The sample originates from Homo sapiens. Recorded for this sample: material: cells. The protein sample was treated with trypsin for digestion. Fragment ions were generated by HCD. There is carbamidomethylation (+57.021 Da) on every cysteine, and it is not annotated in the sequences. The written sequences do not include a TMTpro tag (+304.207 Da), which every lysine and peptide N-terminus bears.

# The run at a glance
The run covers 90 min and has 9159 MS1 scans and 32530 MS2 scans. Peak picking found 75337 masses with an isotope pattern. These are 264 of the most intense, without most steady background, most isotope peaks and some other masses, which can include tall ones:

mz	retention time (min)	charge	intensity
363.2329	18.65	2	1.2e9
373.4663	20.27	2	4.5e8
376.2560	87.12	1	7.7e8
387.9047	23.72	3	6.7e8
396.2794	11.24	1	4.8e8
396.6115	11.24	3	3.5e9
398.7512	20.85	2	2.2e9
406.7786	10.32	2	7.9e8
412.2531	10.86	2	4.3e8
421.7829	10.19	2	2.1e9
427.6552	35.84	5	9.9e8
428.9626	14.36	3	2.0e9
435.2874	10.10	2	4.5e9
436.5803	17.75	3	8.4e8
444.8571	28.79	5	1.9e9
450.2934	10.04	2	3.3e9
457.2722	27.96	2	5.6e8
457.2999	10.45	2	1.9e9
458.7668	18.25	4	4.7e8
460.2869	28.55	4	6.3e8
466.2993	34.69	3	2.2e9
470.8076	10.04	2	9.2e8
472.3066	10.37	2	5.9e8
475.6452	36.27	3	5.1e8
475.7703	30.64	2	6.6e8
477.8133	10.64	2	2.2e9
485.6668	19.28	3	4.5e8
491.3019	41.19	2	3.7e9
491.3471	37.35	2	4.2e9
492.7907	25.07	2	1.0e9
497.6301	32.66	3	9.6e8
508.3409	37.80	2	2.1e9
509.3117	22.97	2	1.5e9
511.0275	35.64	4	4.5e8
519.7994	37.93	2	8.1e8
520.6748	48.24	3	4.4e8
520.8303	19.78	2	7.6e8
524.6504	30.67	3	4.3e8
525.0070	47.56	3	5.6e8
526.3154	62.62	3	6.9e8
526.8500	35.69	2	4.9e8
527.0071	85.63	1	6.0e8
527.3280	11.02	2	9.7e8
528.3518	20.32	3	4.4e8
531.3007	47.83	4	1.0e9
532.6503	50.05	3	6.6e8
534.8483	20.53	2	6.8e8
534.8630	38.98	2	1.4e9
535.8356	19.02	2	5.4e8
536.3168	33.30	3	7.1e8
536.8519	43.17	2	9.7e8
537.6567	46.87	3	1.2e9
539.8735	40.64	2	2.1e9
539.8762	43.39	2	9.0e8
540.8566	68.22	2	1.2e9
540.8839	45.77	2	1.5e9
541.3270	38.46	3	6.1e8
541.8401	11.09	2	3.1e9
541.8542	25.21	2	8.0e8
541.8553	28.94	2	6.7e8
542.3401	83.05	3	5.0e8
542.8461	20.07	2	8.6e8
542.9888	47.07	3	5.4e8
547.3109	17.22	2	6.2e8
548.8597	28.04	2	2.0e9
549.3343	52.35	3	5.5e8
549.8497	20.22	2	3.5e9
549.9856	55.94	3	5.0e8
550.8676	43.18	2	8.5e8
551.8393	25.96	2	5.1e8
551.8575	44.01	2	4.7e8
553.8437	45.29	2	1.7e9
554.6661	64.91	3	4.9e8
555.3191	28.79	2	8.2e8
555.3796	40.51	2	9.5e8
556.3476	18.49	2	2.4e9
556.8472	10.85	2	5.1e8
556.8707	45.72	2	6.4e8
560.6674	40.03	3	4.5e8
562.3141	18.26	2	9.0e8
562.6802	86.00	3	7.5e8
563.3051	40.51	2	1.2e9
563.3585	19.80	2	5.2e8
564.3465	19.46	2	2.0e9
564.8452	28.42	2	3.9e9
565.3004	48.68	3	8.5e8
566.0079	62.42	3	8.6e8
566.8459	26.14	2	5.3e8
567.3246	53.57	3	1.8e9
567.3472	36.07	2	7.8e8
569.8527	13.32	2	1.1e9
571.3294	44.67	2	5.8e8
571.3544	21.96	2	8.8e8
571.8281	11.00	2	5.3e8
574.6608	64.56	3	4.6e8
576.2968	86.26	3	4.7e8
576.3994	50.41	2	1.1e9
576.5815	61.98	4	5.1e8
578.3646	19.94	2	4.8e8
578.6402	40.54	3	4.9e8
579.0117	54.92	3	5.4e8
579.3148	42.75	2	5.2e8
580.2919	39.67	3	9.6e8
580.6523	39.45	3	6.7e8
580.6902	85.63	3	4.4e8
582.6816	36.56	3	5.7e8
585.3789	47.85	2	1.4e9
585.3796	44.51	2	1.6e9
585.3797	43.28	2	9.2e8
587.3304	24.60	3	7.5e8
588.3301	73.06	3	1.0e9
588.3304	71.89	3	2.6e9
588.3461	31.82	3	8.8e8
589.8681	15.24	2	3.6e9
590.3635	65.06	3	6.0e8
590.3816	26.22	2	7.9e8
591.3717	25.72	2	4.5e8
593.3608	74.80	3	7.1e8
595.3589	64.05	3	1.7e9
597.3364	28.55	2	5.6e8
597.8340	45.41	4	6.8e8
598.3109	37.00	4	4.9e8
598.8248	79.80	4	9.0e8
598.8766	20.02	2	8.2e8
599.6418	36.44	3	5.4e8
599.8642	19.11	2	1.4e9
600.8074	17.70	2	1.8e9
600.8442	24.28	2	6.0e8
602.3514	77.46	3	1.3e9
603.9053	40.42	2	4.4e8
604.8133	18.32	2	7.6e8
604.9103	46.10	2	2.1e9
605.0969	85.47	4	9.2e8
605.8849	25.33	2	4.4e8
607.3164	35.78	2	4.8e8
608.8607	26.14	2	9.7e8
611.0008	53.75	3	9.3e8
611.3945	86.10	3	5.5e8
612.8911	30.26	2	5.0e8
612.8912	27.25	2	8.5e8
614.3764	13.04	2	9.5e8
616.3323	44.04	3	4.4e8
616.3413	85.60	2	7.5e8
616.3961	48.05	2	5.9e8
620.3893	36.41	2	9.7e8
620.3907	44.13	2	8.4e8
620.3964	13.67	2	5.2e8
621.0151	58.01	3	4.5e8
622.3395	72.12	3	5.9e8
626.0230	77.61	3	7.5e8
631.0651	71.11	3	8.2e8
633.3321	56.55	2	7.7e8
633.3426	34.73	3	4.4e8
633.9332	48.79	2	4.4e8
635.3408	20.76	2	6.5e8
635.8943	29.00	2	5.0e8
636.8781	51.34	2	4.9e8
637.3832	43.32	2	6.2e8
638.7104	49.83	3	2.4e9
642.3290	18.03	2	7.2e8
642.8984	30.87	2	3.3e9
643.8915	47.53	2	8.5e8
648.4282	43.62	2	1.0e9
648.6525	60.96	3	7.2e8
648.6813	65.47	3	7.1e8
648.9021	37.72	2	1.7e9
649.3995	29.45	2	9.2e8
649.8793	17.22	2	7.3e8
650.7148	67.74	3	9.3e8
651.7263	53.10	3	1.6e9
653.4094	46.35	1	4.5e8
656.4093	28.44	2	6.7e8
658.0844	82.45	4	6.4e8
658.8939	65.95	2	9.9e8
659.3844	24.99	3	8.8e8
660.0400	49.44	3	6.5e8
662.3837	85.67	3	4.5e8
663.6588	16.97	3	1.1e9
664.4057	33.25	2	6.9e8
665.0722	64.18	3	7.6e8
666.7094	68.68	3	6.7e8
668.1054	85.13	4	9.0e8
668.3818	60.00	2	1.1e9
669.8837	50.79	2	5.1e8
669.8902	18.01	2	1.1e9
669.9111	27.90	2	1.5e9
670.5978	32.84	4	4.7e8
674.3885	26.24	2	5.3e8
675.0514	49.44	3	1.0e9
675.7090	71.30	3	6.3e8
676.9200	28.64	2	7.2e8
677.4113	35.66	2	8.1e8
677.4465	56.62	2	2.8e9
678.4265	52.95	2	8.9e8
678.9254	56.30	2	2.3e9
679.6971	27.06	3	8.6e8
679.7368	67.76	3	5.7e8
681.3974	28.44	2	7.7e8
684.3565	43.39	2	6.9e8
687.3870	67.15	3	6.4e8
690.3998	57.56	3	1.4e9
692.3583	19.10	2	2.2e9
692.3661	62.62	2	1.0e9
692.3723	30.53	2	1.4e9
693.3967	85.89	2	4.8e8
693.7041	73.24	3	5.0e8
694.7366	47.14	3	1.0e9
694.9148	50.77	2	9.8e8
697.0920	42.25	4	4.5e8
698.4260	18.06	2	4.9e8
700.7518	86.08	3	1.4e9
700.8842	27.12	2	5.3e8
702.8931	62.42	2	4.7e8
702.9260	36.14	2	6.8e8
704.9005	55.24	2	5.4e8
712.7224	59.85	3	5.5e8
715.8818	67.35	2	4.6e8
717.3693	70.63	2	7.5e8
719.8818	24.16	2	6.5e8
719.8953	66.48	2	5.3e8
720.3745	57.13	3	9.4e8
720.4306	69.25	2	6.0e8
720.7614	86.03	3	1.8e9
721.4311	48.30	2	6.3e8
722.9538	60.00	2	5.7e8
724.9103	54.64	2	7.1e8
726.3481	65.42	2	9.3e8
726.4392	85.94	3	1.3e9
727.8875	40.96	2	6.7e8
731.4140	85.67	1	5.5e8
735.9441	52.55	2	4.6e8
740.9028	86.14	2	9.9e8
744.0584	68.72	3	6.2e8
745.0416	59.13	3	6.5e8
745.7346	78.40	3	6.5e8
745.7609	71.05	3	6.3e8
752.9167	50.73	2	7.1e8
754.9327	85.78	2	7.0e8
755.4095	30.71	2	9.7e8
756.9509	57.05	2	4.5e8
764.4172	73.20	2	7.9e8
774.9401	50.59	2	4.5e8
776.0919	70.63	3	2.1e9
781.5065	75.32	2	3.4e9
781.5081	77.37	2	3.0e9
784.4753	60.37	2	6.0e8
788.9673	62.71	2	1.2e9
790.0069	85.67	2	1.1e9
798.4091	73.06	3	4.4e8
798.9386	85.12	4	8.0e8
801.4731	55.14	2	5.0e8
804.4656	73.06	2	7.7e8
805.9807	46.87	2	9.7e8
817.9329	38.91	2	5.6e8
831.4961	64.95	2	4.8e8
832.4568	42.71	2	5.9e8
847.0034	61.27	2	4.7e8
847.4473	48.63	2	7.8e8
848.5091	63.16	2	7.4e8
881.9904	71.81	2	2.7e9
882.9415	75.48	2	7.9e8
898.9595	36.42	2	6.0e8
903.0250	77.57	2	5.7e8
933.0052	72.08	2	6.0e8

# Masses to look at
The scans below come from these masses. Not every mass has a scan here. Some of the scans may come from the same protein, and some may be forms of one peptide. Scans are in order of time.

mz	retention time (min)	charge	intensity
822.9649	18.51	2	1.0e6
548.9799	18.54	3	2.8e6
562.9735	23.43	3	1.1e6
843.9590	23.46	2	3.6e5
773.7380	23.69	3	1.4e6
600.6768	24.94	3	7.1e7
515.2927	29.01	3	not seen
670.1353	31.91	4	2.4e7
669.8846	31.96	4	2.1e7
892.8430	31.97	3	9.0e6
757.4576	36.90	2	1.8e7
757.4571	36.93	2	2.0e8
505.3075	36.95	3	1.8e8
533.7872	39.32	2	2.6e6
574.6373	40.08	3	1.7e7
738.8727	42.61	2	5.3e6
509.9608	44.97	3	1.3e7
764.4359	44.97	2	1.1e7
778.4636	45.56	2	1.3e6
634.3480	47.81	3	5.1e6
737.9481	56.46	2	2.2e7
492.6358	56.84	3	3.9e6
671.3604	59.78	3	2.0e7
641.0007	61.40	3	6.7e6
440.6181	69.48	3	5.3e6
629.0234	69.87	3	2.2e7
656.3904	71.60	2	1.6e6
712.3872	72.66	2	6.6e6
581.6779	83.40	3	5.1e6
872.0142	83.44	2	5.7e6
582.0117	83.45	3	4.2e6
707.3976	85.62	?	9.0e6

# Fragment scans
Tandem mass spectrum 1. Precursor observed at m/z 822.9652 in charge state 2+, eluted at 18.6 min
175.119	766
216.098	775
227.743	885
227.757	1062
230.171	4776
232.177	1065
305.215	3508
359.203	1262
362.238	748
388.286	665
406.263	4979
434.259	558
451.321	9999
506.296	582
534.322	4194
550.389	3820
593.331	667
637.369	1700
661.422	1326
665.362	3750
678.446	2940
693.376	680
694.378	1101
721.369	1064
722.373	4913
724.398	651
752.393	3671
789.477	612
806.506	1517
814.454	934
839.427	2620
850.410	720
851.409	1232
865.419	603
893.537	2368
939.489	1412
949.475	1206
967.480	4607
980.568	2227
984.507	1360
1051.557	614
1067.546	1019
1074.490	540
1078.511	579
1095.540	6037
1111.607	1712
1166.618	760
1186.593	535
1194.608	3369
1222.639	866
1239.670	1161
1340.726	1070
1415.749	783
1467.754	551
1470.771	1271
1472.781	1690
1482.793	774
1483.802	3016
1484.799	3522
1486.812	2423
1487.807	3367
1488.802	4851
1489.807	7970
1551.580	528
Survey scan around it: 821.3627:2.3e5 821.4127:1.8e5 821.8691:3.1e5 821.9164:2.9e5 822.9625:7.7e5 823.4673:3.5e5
Sequence: TQMSSQQVK, 99%
From: Zinc fingers and homeoboxes protein 3 (ZHX3, Q9H4I2)
Labelled peaks: {"internal SQ": 216.098, "intact tag": 305.215, "b_1": 406.263, "y_1": 451.321, "b_2": 534.322, "y_2": 550.389, "a_3": 637.369, "y_3-NH3": 661.422, "b_3": 665.362, "y_3": 678.446, "a_4": 724.398, "b_4": 752.393, "y_4-NH3": 789.477, "y_4": 806.506, "precursor-NH3²⁺": 814.454, "b_5": 839.427, "y_5": 893.537, "a_6": 939.489, "b_6-H2O": 949.475, "b_6": 967.480, "y_6": 980.568, "a_7": 1067.546, "b_7-NH3": 1078.511, "b_7": 1095.540, "y_7": 1111.607, "a_8": 1166.618, "b_8": 1194.608, "y_8-NH3": 1222.639, "y_8": 1239.670}

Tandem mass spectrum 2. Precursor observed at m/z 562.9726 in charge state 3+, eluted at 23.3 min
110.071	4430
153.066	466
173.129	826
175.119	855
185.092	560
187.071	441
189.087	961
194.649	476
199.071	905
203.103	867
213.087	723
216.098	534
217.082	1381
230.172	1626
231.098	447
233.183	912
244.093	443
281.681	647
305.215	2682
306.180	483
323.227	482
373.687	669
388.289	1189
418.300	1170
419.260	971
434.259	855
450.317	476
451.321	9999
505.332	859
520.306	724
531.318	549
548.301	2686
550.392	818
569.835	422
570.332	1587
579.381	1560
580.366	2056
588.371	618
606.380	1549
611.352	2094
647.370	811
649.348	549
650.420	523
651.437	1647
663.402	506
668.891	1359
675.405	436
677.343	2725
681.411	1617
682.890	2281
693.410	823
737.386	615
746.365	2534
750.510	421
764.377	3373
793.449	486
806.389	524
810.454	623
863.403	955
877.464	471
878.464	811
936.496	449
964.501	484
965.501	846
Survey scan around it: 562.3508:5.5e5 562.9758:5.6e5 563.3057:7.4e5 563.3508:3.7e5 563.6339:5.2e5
Sequence: GGEESLETEK, 99%
From: Paralemmin-3 (PALM3, A6NDB9)
Labelled peaks: {"y_2-H2O²⁺": 281.681, "intact tag": 305.215, "b_2": 419.260, "y_1": 451.321, "a_3": 520.306, "b_3": 548.301, "y_2": 580.366, "a_4": 649.348, "y_3-H2O": 663.402, "b_4": 677.343, "y_3": 681.411, "b_5-H2O": 746.365, "b_5": 764.377, "y_4": 810.454, "b_6": 877.464}

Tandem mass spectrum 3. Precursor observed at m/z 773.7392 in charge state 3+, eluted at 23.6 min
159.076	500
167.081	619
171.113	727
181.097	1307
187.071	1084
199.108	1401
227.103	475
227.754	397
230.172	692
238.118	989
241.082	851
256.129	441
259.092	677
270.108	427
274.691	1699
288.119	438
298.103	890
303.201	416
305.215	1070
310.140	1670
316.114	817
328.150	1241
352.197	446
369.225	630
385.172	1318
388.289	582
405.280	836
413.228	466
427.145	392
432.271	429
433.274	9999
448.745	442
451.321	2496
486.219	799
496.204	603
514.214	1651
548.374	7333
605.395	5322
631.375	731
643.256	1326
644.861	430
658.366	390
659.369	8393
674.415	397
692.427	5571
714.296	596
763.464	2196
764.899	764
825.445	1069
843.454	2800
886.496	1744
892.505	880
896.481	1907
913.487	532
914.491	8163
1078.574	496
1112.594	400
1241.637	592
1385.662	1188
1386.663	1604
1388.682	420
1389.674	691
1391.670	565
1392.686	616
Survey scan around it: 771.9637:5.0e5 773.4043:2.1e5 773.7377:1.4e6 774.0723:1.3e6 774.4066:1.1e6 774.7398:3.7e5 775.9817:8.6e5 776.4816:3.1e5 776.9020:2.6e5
Sequence: QPEPSAPTEGEEASGPK, 99%
From: Paralemmin-3 (PALM3, A6NDB9)
Labelled peaks: {"internal SA": 159.076, "internal PT-CO": 171.113, "internal PT-H2O": 181.097, "internal EG": 187.071, "internal PT": 199.108, "internal PE": 227.103, "internal PSA-H2O": 238.118, "internal EE-H2O": 241.082, "internal PSA": 256.129, "internal EE": 259.092, "internal TEG-H2O": 270.108, "y_2²⁺": 274.691, "internal TEG": 288.119, "internal EGE-H2O": 298.103, "y_3²⁺": 303.201, "intact tag": 305.215, "internal PTE-H2O": 310.140, "internal EGE": 316.114, "internal PTE": 328.150, "internal EPSA": 385.172, "a_1": 405.280, "b_1": 433.274, "y_1": 451.321, "internal PTEGE": 514.214, "y_2": 548.374, "y_3": 605.395, "a_3": 631.375, "internal PTEGEE": 643.256, "b_3": 659.369, "y_4-H2O": 674.415, "y_4": 692.427, "y_5": 763.464, "b_5-H2O": 825.445, "b_5": 843.454, "a_6": 886.496, "y_6": 892.505, "b_6-H2O": 896.481, "b_6": 914.491, "y_8": 1078.574, "b_8": 1112.594, "b_9": 1241.637, "y_11-NH3": 1388.682, "y_11-NH3 M+1": 1389.674}

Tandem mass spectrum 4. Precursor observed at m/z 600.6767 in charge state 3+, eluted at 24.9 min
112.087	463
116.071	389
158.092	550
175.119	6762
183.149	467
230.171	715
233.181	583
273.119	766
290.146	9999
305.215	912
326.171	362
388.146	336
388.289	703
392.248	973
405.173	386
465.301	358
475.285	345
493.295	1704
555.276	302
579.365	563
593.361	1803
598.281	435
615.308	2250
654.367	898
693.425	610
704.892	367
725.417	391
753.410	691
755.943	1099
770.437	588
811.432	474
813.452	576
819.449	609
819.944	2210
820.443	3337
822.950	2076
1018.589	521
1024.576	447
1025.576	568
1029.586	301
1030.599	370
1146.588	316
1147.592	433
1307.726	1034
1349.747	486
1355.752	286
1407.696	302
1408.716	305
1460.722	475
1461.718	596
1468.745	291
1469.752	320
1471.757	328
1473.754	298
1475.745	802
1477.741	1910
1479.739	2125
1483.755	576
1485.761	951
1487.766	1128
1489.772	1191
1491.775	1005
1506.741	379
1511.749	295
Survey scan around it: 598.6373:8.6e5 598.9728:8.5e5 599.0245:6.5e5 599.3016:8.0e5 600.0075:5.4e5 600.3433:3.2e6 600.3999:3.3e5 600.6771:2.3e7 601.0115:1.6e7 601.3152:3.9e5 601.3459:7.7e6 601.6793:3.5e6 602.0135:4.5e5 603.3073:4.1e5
Sequence: STPYKPIDDR, 99%
From: ATPase family gene 2 protein homolog A (AFG2A, Q8NB90)
Labelled peaks: {"imm R-NH3": 112.087, "y_1-NH3": 158.092, "y_1": 175.119, "y_2-NH3": 273.119, "y_2": 290.146, "intact tag": 305.215, "internal PID": 326.171, "y_3-NH3": 388.146, "b_1": 392.248, "y_3": 405.173, "a_2": 465.301, "b_2-H2O": 475.285, "b_2": 493.295, "b_5²⁺": 593.361, "y_5-NH3": 598.281, "y_5": 615.308, "y_8²⁺": 654.367, "internal PYK": 693.425, "y_9²⁺": 704.892, "a_4": 725.417, "b_4": 753.410, "b_8²⁺": 755.943, "b_9²⁺": 813.452, "internal PYKPID": 1018.589, "y_8": 1307.726}

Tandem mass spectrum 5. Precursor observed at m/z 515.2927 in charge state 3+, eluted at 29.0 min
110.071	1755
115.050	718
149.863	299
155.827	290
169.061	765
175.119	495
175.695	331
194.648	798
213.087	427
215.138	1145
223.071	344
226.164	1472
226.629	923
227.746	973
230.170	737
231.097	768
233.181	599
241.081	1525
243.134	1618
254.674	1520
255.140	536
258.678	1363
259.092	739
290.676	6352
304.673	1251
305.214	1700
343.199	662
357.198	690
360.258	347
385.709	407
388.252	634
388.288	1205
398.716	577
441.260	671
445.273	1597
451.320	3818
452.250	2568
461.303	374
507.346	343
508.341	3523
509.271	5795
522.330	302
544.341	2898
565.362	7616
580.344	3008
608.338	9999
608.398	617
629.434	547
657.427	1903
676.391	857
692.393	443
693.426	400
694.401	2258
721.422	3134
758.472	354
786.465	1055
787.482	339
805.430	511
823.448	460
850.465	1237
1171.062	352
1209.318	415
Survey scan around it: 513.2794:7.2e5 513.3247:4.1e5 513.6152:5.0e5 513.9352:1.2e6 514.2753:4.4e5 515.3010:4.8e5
Sequence: M[+15.9949]GVLEEGGK, 99%
From: G patch domain-containing protein 4 (GPATCH4, Q5T3I0)
Labelled peaks: {"internal GG": 115.050, "internal LE-CO": 215.138, "y_1²⁺": 226.164, "internal EE-CO": 231.097, "internal EE-H2O": 241.081, "internal LE": 243.134, "y_2²⁺": 254.674, "internal EE": 259.092, "intact tag": 305.214, "b_2-CH4SO": 445.273, "y_1": 451.320, "b_1": 452.250, "y_2": 508.341, "b_2": 509.271, "b_3-CH4SO": 544.341, "y_3": 565.362, "a_3": 580.344, "b_3": 608.338, "b_4-CH4SO": 657.427, "y_4-H2O": 676.391, "a_4": 693.426, "y_4": 694.401, "b_4": 721.422, "b_5-CH4SO": 786.465, "y_5-H2O": 805.430, "y_5": 823.448, "b_5": 850.465}

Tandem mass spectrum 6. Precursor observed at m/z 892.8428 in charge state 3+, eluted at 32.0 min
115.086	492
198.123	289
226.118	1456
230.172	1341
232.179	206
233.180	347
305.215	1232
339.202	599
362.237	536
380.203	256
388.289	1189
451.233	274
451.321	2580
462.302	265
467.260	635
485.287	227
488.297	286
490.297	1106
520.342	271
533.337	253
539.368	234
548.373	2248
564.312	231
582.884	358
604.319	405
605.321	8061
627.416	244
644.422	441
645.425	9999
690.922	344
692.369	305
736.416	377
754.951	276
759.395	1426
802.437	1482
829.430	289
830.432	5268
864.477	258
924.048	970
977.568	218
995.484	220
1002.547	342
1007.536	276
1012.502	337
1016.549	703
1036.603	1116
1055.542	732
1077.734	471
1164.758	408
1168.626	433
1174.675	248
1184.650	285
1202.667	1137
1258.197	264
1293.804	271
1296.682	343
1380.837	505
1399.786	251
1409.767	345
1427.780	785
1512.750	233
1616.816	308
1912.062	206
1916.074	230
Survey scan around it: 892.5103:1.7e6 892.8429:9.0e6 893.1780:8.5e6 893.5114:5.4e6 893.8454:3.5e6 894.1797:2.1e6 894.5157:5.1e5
Sequence: GQDPGAPQLQSESKPPK, 99%
From: G patch domain-containing protein 4 (GPATCH4, Q5T3I0)
Labelled peaks: {"internal PQ-CO": 198.123, "internal PQ": 226.118, "intact tag": 305.215, "internal PQL": 339.202, "b_1": 362.237, "internal PGAPQ": 451.233, "y_1": 451.321, "a_2": 462.302, "internal PQLQ": 467.260, "b_2": 490.297, "internal SK": 520.342, "y_4²⁺": 539.368, "y_2": 548.373, "internal PGAPQL": 564.312, "y_5²⁺": 582.884, "b_3": 605.321, "y_3-H2O": 627.416, "y_3": 645.425, "y_7²⁺": 690.922, "internal SESK": 736.416, "y_8²⁺": 754.951, "b_5": 759.395, "a_6": 802.437, "b_6": 830.432, "y_11²⁺": 924.048, "b_14-H2O²⁺": 1007.536, "b_14²⁺": 1016.549, "y_14²⁺": 1036.603, "b_8": 1055.542, "y_4": 1077.734, "y_5": 1164.758, "b_9": 1168.626, "y_6": 1293.804, "b_10": 1296.682, "y_7": 1380.837, "b_12": 1512.750}

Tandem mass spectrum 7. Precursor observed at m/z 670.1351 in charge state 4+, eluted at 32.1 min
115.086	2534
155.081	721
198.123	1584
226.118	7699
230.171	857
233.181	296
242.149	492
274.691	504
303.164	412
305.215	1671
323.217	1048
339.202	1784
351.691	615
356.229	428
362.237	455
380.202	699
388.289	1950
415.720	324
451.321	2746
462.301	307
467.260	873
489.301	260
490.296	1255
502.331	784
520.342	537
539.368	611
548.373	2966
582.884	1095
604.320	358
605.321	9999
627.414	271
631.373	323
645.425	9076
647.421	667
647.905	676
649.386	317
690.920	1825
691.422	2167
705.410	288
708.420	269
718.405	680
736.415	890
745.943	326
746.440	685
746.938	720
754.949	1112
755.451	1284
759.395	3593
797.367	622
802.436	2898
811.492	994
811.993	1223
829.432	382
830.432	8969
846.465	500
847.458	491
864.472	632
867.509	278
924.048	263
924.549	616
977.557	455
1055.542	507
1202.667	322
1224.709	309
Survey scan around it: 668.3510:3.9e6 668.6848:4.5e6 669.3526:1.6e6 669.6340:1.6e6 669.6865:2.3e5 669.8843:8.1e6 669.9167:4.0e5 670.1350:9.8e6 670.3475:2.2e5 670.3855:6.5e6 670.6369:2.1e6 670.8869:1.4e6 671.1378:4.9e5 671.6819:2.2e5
Sequence: GQDPGAPQLQSESKPPK via the M+1 peak, 99%
From: G patch domain-containing protein 4 (GPATCH4, Q5T3I0)
Labelled peaks: {"internal PG": 155.081, "internal PQ-CO": 198.123, "internal PQ": 226.118, "internal QL": 242.149, "y_2²⁺": 274.691, "intact tag": 305.215, "y_3²⁺": 323.217, "internal PQL": 339.202, "b_1": 362.237, "y_1": 451.321, "a_2": 462.301, "internal PQLQ": 467.260, "b_2": 490.296, "internal SK-H2O": 502.331, "internal SK": 520.342, "y_4²⁺": 539.368, "y_2": 548.373, "y_5²⁺": 582.884, "b_3": 605.321, "y_3-H2O": 627.414, "internal ESK-H2O": 631.373, "y_3": 645.425, "internal ESK": 649.386, "y_7²⁺": 690.920, "y_7²⁺ M+1": 691.422, "internal SESK": 736.415, "y_8-H2O²⁺": 745.943, "y_8-NH3²⁺": 746.440, "y_8-NH3²⁺ M+1": 746.938, "y_8²⁺": 754.949, "y_8²⁺ M+1": 755.451, "b_5": 759.395, "a_6": 802.436, "y_9²⁺": 811.492, "y_9²⁺ M+1": 811.993, "b_6": 830.432, "y_11²⁺": 924.048, "y_11²⁺ M+1": 924.549, "b_8": 1055.542}

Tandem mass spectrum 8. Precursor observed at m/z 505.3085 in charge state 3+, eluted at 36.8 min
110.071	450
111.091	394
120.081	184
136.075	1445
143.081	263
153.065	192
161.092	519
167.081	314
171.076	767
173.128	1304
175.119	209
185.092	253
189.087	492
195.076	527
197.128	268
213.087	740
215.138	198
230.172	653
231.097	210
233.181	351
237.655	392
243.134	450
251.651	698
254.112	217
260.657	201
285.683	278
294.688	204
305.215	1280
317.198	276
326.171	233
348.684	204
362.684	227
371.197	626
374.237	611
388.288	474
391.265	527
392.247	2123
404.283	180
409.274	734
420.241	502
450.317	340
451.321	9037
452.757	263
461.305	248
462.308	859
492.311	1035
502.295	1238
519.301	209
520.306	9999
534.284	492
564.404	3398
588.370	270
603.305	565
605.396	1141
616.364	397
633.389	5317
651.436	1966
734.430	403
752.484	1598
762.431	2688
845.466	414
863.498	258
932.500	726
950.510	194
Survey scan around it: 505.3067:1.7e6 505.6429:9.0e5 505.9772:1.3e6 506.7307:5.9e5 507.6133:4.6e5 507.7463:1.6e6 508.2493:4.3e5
Sequence: SQLETSLK, 99%
From: Aflatoxin B1 aldehyde reductase member 2 (AKR7A2, O43488) (or a close relative)
Labelled peaks: {"internal TS-CO": 161.092, "internal TS-H2O": 171.076, "internal TS": 189.087, "internal ET-H2O": 213.087, "internal LE-CO": 215.138, "internal ET": 231.097, "internal LE": 243.134, "intact tag": 305.215, "b_1": 392.247, "y_1": 451.321, "a_2": 492.311, "b_2-H2O": 502.295, "b_2": 520.306, "y_2": 564.404, "a_3": 605.396, "b_3-NH3": 616.364, "b_3": 633.389, "y_3": 651.436, "y_4": 752.484, "b_4": 762.431, "b_5-H2O": 845.466, "b_6-H2O": 932.500, "b_6": 950.510}

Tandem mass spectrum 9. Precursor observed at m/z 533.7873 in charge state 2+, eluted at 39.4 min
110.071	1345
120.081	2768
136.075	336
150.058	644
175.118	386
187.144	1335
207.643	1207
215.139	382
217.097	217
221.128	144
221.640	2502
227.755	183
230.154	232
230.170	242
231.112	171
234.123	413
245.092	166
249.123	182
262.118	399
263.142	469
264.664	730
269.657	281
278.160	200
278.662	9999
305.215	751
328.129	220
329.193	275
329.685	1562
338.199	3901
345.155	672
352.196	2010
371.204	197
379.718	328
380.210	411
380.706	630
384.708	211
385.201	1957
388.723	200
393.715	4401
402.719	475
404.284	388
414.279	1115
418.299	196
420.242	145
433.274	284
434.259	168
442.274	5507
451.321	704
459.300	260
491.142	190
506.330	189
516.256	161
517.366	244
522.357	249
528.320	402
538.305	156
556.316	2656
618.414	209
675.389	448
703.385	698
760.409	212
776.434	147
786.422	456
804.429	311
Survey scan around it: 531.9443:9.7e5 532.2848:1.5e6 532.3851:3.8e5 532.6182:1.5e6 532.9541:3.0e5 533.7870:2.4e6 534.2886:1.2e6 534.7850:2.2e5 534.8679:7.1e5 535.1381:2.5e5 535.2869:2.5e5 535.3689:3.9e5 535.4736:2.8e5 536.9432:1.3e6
Sequence: unidentified

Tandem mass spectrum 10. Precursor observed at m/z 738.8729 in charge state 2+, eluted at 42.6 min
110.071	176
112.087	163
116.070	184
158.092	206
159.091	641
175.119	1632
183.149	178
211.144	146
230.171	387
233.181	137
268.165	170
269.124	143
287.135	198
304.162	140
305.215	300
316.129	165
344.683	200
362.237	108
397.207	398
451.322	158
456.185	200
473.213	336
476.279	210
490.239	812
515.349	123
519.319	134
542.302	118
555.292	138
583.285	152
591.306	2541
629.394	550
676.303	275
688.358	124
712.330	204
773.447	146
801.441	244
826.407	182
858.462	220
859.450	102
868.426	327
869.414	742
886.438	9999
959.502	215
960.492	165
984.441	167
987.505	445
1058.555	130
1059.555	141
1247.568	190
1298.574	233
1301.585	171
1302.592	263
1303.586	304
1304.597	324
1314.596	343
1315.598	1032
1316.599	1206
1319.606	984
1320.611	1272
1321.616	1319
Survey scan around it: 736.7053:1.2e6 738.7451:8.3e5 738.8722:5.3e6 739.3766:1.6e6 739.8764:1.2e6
Sequence: GNDPLGEWER, 99%
From: Mitotic checkpoint serine/threonine-protein kinase BUB1 (BUB1, O43683)
Labelled peaks: {"imm R-NH3": 112.087, "y_1-NH3": 158.092, "imm W": 159.091, "y_1": 175.119, "internal PL-CO": 183.149, "internal PL": 211.144, "internal PLG": 268.165, "y_2-NH3": 287.135, "y_2": 304.162, "intact tag": 305.215, "internal EW": 316.129, "b_1": 362.237, "internal PLGE": 397.207, "y_3-NH3": 473.213, "b_2": 476.279, "y_3": 490.239, "internal PLGEW": 583.285, "b_3": 591.306, "y_5": 676.303, "b_4": 688.358, "internal PLGEWE": 712.330, "a_5": 773.447, "b_5": 801.441, "b_6": 858.462, "y_7-H2O": 868.426, "y_7-NH3": 869.414, "y_7": 886.438, "y_8-NH3": 984.441, "b_7": 987.505}

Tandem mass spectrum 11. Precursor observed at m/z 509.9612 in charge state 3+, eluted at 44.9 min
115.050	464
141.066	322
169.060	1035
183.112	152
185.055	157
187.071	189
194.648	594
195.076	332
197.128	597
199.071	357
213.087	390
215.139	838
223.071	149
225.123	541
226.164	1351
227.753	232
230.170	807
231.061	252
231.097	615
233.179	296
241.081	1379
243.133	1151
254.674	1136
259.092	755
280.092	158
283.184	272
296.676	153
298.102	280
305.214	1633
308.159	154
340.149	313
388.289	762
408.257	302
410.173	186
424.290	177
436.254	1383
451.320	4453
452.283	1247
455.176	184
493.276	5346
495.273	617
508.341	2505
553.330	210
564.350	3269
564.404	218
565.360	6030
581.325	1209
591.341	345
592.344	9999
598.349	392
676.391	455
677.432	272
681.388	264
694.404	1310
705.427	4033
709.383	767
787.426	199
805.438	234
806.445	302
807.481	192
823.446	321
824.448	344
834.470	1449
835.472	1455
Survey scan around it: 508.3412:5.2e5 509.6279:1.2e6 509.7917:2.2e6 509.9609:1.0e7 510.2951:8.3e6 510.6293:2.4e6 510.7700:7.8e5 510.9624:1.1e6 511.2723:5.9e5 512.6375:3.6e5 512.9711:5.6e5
Against scan 5, this peptide measures about 15.99 Da lighter. The peaks in common include that scan's y_1, y_1²⁺, y_2, y_2²⁺, y_3, y_4 and y_5. Shifted by that mass: that scan's b_1 to 436.254, b_2 to 493.276, b_3 to 592.344, b_4 to 705.427, b_5 to 834.470.
Sequence: MGVLEEGGK, 99%
From: G patch domain-containing protein 4 (GPATCH4, Q5T3I0)
Labelled peaks: {"internal GG": 115.050, "internal EG-H2O": 169.060, "internal EG": 187.071, "internal LE-CO": 215.139, "internal LE-H2O": 225.123, "y_1²⁺": 226.164, "internal EE-CO": 231.097, "internal EE-H2O": 241.081, "internal LE": 243.133, "y_2²⁺": 254.674, "internal EE": 259.092, "y_3²⁺": 283.184, "intact tag": 305.214, "a_1": 408.257, "b_1": 436.254, "y_1": 451.320, "b_2": 493.276, "y_2": 508.341, "a_3": 564.350, "y_3": 565.360, "b_3": 592.344, "y_4-H2O": 676.391, "a_4": 677.432, "y_4": 694.404, "b_4": 705.427, "y_5-H2O": 805.438, "y_5": 823.446, "b_5": 834.470, "b_5 M+1": 835.472}

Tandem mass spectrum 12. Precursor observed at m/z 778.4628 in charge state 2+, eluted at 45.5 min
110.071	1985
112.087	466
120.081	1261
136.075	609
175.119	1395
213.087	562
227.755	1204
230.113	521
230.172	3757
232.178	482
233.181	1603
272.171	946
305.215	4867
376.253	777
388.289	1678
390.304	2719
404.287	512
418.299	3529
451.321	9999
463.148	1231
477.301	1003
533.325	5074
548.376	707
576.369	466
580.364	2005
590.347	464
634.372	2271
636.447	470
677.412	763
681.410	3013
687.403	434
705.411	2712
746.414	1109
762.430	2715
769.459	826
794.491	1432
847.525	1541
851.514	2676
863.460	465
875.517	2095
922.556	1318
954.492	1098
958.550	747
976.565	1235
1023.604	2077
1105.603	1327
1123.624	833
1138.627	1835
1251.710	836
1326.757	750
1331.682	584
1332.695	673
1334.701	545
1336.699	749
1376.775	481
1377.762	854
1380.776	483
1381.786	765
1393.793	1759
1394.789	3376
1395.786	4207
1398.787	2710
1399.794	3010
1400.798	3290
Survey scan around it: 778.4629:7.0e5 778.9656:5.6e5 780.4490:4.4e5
Sequence: IDTAGLTEK, 99%
From: Sperm-associated antigen 1 (SPAG1, Q07617)
Labelled peaks: {"internal TAG": 230.113, "intact tag": 305.215, "a_1": 390.304, "b_1": 418.299, "y_1": 451.321, "b_2": 533.325, "y_2": 580.364, "b_3": 634.372, "a_4": 677.412, "y_3": 681.410, "b_4-H2O": 687.403, "b_4": 705.411, "b_5": 762.430, "precursor-H2O²⁺": 769.459, "y_4": 794.491, "a_6": 847.525, "y_5": 851.514, "b_6": 875.517, "y_6": 922.556, "b_7-H2O": 958.550, "b_7": 976.565, "y_7": 1023.604, "b_8": 1105.603, "y_8": 1138.627}

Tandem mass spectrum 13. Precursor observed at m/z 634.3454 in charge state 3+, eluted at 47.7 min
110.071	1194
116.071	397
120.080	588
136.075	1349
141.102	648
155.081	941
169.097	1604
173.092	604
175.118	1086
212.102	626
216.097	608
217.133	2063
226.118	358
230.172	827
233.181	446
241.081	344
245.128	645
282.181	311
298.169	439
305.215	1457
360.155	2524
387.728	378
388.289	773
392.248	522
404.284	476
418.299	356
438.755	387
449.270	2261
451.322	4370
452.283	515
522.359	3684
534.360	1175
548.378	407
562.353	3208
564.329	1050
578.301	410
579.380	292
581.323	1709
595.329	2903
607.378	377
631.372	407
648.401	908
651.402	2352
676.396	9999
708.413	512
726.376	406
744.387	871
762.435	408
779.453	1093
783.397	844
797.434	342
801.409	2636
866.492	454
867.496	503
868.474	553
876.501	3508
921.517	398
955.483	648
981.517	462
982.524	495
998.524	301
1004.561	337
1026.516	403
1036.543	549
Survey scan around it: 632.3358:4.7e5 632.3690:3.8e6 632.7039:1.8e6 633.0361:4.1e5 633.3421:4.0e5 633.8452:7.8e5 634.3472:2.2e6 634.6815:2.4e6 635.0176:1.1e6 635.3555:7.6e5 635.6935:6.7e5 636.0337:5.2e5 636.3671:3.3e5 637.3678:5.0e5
Sequence: SGINPFDSQEAK, 99%
From: COP9 signalosome complex subunit 2 (COPS2, P61201)
Labelled peaks: {"imm F": 120.080, "internal NP": 212.102, "internal SQ": 216.097, "internal PF-CO": 217.133, "internal PF": 245.128, "intact tag": 305.215, "internal PFD": 360.155, "b_1": 392.248, "b_2": 449.270, "y_1": 451.322, "y_2": 522.359, "a_3": 534.360, "b_3": 562.353, "a_4": 648.401, "y_3": 651.402, "b_4": 676.396, "y_4-NH3": 762.435, "y_4": 779.453, "y_5": 866.492, "y_5 M+1": 867.496, "y_6": 981.517, "y_6 M+1": 982.524}

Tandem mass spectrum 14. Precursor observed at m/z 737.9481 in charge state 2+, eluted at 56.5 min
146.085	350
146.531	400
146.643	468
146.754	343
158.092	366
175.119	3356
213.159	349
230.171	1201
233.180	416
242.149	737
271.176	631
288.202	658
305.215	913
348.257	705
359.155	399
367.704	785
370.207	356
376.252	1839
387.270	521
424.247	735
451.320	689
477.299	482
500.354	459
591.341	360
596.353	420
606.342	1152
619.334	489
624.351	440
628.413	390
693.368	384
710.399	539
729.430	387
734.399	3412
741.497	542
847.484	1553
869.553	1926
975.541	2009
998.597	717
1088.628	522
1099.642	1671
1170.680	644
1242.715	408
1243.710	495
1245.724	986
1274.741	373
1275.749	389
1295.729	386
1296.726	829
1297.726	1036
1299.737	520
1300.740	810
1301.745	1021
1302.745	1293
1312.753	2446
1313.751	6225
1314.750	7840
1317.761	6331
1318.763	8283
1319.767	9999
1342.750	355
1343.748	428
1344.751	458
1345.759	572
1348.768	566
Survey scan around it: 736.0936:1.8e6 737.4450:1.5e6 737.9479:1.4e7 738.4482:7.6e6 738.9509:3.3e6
Sequence: ATEQLQIVLR, 99%
From: Importin-4 (IPO4, Q8TEX9)
Labelled peaks: {"y_1-NH3": 158.092, "y_1": 175.119, "y_2-NH3": 271.176, "y_2": 288.202, "intact tag": 305.215, "a_1": 348.257, "internal TEQ": 359.155, "internal QLQ": 370.207, "b_1": 376.252, "y_3": 387.270, "b_2": 477.299, "y_4": 500.354, "b_3": 606.342, "y_5": 628.413, "precursor-NH3²⁺": 729.430, "b_4": 734.399, "y_6": 741.497, "b_5": 847.484, "y_7": 869.553, "b_6": 975.541, "y_8": 998.597, "b_7": 1088.628, "y_9": 1099.642}

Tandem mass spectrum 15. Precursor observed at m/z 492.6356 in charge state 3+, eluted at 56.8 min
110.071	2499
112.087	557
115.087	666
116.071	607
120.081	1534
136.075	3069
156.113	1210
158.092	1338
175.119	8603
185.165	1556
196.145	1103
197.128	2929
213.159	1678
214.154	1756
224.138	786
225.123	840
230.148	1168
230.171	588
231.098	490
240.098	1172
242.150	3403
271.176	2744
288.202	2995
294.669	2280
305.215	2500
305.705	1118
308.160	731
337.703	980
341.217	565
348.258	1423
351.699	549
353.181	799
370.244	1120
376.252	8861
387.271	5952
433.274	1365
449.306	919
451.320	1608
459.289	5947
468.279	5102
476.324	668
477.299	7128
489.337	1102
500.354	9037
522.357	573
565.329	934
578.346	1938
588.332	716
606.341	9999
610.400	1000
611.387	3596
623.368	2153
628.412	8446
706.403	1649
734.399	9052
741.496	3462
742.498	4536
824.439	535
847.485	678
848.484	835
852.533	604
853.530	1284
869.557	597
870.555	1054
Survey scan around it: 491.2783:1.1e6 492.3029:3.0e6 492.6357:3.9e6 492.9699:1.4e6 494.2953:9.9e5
Sequence: ATEQLQIVLR via the M+1 peak, 99%
From: Importin-4 (IPO4, Q8TEX9)
Labelled peaks: {"imm R-NH3": 112.087, "y_1-NH3": 158.092, "y_1": 175.119, "internal IV-CO": 185.165, "internal IV": 213.159, "internal QL-CO": 214.154, "internal TE": 231.098, "internal QL": 242.150, "y_2-NH3": 271.176, "y_2": 288.202, "intact tag": 305.215, "internal QIV": 341.217, "a_1": 348.258, "y_3-NH3": 370.244, "b_1": 376.252, "y_3": 387.271, "a_2": 449.306, "b_2-H2O": 459.289, "b_2": 477.299, "y_4": 500.354, "a_3": 578.346, "b_3-H2O": 588.332, "b_3": 606.341, "y_5-NH3": 611.387, "y_5": 628.412, "a_4": 706.403, "b_4": 734.399, "y_6": 741.496, "y_6 M+1": 742.498, "b_5": 847.485, "b_5 M+1": 848.484, "y_7-NH3": 852.533, "y_7-NH3 M+1": 853.530, "y_7": 869.557, "y_7 M+1": 870.555}

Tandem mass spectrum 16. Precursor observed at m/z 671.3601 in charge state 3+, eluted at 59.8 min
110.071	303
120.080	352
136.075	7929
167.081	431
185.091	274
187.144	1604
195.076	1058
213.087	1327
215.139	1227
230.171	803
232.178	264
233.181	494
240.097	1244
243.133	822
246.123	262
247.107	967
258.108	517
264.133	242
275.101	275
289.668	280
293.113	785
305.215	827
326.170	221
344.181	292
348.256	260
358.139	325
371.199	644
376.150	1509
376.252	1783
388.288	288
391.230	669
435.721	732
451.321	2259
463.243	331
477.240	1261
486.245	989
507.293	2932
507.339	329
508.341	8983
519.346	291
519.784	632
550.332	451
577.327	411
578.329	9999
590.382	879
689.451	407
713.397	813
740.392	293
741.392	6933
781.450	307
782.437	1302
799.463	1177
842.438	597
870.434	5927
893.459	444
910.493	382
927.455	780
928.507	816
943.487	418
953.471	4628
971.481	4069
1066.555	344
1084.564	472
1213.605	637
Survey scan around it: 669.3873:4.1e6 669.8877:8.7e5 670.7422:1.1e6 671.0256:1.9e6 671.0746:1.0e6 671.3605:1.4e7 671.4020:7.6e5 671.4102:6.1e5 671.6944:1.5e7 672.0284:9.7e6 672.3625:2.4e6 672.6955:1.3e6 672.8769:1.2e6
Sequence: AMAYETLEQYGK, 99%
From: Sperm-associated antigen 1 (SPAG1, Q07617)
Labelled peaks: {"imm Y": 136.075, "internal TL-CO": 187.144, "internal TL": 215.139, "internal EQ-H2O": 240.097, "internal LE": 243.133, "internal EQ": 258.108, "internal YE-H2O": 275.101, "internal YE": 293.113, "intact tag": 305.215, "internal ETL-H2O": 326.170, "internal ETL": 344.181, "a_1": 348.256, "b_1": 376.252, "y_1": 451.321, "b_2": 507.293, "y_2": 508.341, "a_3": 550.332, "b_3": 578.329, "a_4": 713.397, "b_4": 741.392, "y_4-H2O": 781.450, "y_4-NH3": 782.437, "y_4": 799.463, "a_5": 842.438, "b_5": 870.434, "y_5-H2O": 910.493, "y_5": 928.507, "a_6": 943.487, "b_6-H2O": 953.471, "b_6": 971.481, "b_7-H2O": 1066.555, "b_7": 1084.564, "b_8": 1213.605}

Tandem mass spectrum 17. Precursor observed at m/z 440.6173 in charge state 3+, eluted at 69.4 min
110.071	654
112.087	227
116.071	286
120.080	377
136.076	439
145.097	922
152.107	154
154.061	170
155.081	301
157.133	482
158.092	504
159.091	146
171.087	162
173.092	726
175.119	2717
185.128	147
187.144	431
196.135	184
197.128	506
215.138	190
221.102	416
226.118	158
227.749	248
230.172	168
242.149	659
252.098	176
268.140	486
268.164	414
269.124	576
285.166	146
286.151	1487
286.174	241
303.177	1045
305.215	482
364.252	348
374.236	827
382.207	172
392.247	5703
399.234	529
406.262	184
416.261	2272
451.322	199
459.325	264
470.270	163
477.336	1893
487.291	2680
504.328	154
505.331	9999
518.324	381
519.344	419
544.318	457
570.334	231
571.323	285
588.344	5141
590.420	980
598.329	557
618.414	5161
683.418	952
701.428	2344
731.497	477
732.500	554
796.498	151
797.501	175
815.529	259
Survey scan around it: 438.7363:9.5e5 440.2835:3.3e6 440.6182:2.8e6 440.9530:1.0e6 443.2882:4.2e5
Sequence: SLILTALQR via the M+1 peak, 99%
From: Importin-4 (IPO4, Q8TEX9)
Labelled peaks: {"imm R-NH3": 112.087, "internal TA-CO": 145.097, "internal TA-H2O": 155.081, "internal AL-CO": 157.133, "y_1-NH3": 158.092, "internal TA": 173.092, "y_1": 175.119, "internal AL": 185.128, "internal LT-CO": 187.144, "internal LT-H2O": 197.128, "internal LT": 215.138, "internal LQ": 242.149, "internal LTA-H2O": 268.164, "y_2-H2O": 285.166, "y_2-NH3": 286.151, "internal LTA": 286.174, "y_2": 303.177, "intact tag": 305.215, "a_1": 364.252, "b_1": 392.247, "y_3-NH3": 399.234, "y_3": 416.261, "y_4-NH3": 470.270, "a_2": 477.336, "b_2": 505.331, "y_5-H2O": 570.334, "y_5-NH3": 571.323, "y_5": 588.344, "a_3": 590.420, "b_3": 618.414, "y_6-H2O": 683.418, "y_6": 701.428, "b_4": 731.497, "b_4 M+1": 732.500, "y_7-H2O": 796.498, "y_7-H2O M+1": 797.501}

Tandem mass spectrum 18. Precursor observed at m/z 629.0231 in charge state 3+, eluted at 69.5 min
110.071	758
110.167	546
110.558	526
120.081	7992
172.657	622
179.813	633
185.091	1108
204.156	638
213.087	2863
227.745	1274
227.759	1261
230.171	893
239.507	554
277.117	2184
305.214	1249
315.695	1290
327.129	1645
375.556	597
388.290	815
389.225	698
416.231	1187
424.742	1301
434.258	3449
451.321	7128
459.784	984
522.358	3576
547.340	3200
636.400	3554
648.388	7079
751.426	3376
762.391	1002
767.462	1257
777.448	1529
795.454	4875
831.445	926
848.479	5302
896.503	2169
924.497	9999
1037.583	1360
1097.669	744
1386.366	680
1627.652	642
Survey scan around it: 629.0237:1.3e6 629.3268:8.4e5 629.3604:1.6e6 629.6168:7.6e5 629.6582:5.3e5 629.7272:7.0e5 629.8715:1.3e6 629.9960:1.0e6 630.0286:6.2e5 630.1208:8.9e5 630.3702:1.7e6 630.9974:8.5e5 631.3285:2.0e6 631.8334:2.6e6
Sequence: EITFELPDNAK, 50%; alternatively ELTFELPDNAK, 50%
I/L variants: identical fragment masses.
From: Transmembrane emp24 domain-containing protein 7 (TMED7, Q9Y3B3) (or a close relative)
Labelled peaks (best match): {"imm F": 120.081, "internal PD-CO": 185.091, "internal PD": 213.087, "internal FE": 277.117, "intact tag": 305.214, "internal PDN": 327.129, "y_5-NH3²⁺": 416.231, "y_5²⁺": 424.742, "b_1": 434.258, "y_1": 451.321, "y_2": 522.358, "b_2": 547.340, "y_3": 636.400, "b_3": 648.388, "y_4": 751.426, "a_4": 767.462, "b_4-H2O": 777.448, "b_4": 795.454, "y_5-NH3": 831.445, "y_5": 848.479, "a_5": 896.503, "b_5": 924.497, "b_6": 1037.583}

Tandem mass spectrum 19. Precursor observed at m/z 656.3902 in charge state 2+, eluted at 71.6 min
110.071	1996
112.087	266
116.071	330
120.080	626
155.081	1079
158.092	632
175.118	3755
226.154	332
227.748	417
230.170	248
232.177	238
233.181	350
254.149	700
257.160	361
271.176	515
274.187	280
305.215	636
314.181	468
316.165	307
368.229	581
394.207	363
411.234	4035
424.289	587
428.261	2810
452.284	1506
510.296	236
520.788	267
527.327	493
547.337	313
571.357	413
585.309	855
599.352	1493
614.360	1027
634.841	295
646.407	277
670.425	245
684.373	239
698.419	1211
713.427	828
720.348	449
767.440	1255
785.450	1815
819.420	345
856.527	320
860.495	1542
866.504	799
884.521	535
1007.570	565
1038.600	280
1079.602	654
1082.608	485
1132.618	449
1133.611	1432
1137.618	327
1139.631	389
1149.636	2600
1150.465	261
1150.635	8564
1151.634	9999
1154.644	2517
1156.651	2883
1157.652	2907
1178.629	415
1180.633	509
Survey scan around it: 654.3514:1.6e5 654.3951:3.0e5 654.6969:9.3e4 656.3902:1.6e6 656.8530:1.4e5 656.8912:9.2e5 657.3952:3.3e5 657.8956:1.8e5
Sequence: FFVSVPGVR, 99%
From: Zinc finger protein 669 (ZNF669, Q96BR6)
Labelled peaks: {"imm R-NH3": 112.087, "imm F": 120.080, "y_1-NH3": 158.092, "y_1": 175.118, "internal VPG": 254.149, "y_2-NH3": 257.160, "y_2": 274.187, "intact tag": 305.215, "y_3-NH3": 314.181, "y_4-NH3": 411.234, "a_1": 424.289, "y_4": 428.261, "b_1": 452.284, "y_5-NH3": 510.296, "y_5": 527.327, "a_2": 571.357, "b_2": 599.352, "y_6": 614.360, "a_3": 670.425, "b_3": 698.419, "y_7": 713.427, "b_4-H2O": 767.440, "b_4": 785.450, "a_5": 856.527, "y_8": 860.495, "b_5-H2O": 866.504, "b_5": 884.521, "b_7": 1038.600}

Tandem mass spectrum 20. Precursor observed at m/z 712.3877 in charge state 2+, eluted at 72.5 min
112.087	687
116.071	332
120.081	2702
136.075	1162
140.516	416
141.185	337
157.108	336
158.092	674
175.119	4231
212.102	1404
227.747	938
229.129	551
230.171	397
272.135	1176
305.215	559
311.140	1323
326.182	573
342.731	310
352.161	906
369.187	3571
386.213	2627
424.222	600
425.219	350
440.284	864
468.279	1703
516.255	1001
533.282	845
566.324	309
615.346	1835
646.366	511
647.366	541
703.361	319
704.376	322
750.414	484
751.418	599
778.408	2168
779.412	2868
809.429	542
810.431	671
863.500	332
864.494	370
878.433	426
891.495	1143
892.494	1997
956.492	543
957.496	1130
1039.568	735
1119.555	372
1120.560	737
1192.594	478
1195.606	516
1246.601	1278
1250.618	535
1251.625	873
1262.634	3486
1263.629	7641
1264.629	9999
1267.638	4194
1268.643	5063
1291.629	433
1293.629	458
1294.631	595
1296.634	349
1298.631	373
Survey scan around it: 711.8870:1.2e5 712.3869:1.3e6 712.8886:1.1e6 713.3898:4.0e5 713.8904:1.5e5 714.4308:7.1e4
Sequence: YFYLFPNR, 99%
From: Beta-adrenergic receptor kinase 1 (GRK2, P25098) (or a close relative)
Labelled peaks: {"imm R-NH3": 112.087, "imm F": 120.081, "imm Y": 136.075, "y_1-H2O": 157.108, "y_1-NH3": 158.092, "y_1": 175.119, "y_2-NH3": 272.135, "intact tag": 305.215, "y_3-NH3": 369.187, "y_3": 386.213, "internal FYL": 424.222, "a_1": 440.284, "b_1": 468.279, "y_4-NH3": 516.255, "y_4": 533.282, "b_2": 615.346, "y_5": 646.366, "a_3": 750.414, "b_3": 778.408, "y_6": 809.429, "a_4": 863.500, "b_4": 891.495, "y_7": 956.492}

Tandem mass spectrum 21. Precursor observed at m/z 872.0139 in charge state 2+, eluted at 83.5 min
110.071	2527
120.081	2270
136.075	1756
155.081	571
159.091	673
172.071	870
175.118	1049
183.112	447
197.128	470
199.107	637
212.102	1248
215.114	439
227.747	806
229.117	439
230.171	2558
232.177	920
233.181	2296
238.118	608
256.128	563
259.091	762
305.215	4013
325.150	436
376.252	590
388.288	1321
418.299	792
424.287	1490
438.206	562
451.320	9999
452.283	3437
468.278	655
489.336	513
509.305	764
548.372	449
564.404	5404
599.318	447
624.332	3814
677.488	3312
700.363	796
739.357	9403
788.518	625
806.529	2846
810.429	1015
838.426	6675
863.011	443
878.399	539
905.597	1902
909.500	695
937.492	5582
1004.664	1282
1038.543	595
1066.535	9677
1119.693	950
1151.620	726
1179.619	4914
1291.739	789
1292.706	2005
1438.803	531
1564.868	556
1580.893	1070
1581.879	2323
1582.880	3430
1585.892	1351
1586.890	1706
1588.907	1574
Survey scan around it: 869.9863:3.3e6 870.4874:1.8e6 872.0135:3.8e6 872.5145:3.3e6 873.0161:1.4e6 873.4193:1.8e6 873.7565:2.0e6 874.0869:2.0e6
Sequence: FGDDVVEIIK, 99%
From: Dedicator of cytokinesis protein 6 (DOCK6, Q96HP0)
Labelled peaks: {"imm F": 120.081, "internal VE": 229.117, "intact tag": 305.215, "a_1": 424.287, "y_1": 451.320, "b_1": 452.283, "b_2": 509.305, "y_2": 564.404, "b_3": 624.332, "y_3": 677.488, "b_4": 739.357, "y_4-H2O": 788.518, "y_4": 806.529, "a_5": 810.429, "b_5": 838.426, "precursor-H2O²⁺": 863.011, "y_5": 905.597, "a_6": 909.500, "b_6": 937.492, "y_6": 1004.664, "a_7": 1038.543, "b_7": 1066.535, "y_7": 1119.693, "a_8": 1151.620, "b_8": 1179.619, "y_9": 1291.739, "b_9": 1292.706}

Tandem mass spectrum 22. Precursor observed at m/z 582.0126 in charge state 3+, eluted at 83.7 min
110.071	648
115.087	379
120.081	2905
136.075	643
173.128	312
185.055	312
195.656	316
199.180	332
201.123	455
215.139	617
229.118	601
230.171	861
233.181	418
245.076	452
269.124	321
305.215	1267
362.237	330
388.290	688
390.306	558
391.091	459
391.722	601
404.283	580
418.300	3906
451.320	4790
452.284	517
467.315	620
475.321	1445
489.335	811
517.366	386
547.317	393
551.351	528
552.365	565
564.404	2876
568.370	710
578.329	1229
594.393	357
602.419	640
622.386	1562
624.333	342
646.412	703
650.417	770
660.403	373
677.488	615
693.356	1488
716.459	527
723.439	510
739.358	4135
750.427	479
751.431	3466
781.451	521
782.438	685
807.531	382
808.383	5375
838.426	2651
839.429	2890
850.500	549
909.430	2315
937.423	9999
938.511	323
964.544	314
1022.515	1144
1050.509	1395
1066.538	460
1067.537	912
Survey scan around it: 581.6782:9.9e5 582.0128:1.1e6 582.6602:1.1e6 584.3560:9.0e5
Sequence: FGDDVVEIIK via the M+1 peak, 99%
From: Dedicator of cytokinesis protein 6 (DOCK6, Q96HP0)
Labelled peaks: {"imm F": 120.081, "intact tag": 305.215, "y_1": 451.320, "b_1": 452.284, "y_7-H2O²⁺": 551.351, "y_2": 564.404, "b_3": 624.333, "y_3": 677.488, "b_4": 739.358, "b_5": 838.426, "b_5 M+1": 839.429, "b_7": 1066.538, "b_7 M+1": 1067.537}

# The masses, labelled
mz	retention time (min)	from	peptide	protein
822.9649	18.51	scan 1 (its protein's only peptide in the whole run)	TQMSSQQVK	ZHX3 (rests on one peptide)
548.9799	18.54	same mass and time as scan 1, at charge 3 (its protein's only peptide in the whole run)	TQMSSQQVK	ZHX3 (rests on one peptide)
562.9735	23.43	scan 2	GGEESLETEK	PALM3
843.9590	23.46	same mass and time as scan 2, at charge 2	GGEESLETEK	PALM3
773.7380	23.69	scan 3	QPEPSAPTEGEEASGPK	PALM3
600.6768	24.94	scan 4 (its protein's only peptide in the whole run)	STPYKPIDDR	AFG2A (rests on one peptide)
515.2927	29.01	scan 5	M[+15.9949]GVLEEGGK	GPATCH4
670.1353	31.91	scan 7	GQDPGAPQLQSESKPPK via the M+1 peak	GPATCH4
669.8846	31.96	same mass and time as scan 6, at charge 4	GQDPGAPQLQSESKPPK	GPATCH4
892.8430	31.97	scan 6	GQDPGAPQLQSESKPPK	GPATCH4
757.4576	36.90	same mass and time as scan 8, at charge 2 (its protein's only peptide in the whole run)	SQLETSLK	AKR7A2 (or a close relative) (rests on one peptide)
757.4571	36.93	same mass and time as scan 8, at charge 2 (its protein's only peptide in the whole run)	SQLETSLK	AKR7A2 (or a close relative) (rests on one peptide)
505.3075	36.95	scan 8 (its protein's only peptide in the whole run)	SQLETSLK	AKR7A2 (or a close relative) (rests on one peptide)
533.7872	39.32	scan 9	unknown	-
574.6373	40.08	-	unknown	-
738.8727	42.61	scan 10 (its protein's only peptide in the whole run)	GNDPLGEWER	BUB1 (rests on one peptide)
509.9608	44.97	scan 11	MGVLEEGGK	GPATCH4
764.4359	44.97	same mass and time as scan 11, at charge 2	MGVLEEGGK	GPATCH4
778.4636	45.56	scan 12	IDTAGLTEK	SPAG1
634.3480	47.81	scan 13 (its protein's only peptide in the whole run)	SGINPFDSQEAK	COPS2 (rests on one peptide)
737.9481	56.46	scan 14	ATEQLQIVLR	IPO4
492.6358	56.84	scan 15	ATEQLQIVLR via the M+1 peak	IPO4
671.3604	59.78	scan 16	AMAYETLEQYGK	SPAG1
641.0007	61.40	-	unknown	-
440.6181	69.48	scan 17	SLILTALQR via the M+1 peak	IPO4
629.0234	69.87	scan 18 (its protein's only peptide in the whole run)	EITFELPDNAK (I or L uncertain)	TMED7 (or a close relative) (rests on one peptide)
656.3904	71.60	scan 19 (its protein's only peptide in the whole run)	FFVSVPGVR	ZNF669 (rests on one peptide)
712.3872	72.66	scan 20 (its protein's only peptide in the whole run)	YFYLFPNR	GRK2 (or a close relative) (rests on one peptide)
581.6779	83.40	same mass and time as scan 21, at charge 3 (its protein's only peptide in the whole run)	FGDDVVEIIK	DOCK6 (rests on one peptide)
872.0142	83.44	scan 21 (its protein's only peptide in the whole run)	FGDDVVEIIK	DOCK6 (rests on one peptide)
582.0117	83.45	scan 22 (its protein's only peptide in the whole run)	FGDDVVEIIK via the M+1 peak	DOCK6 (rests on one peptide)
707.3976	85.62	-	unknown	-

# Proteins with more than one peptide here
- Scans 2 and 3: 2 peptides of Paralemmin-3 (PALM3, A6NDB9). These scans cover residues 521-530 and 647-663 of its 673 residues.
- Scans 5, 6, 7 and 11: 2 peptides of G patch domain-containing protein 4 (GPATCH4, Q5T3I0). These scans cover residues 187-203 and 303-311 of its 446 residues.
- Scans 12 and 16: 2 peptides of Sperm-associated antigen 1 (SPAG1, Q07617). These scans cover residues 195-203 and 528-539 of its 926 residues.
- Scans 14, 15 and 17: 2 peptides of Importin-4 (IPO4, Q8TEX9). These scans cover residues 24-33 and 82-90 of its 1081 residues.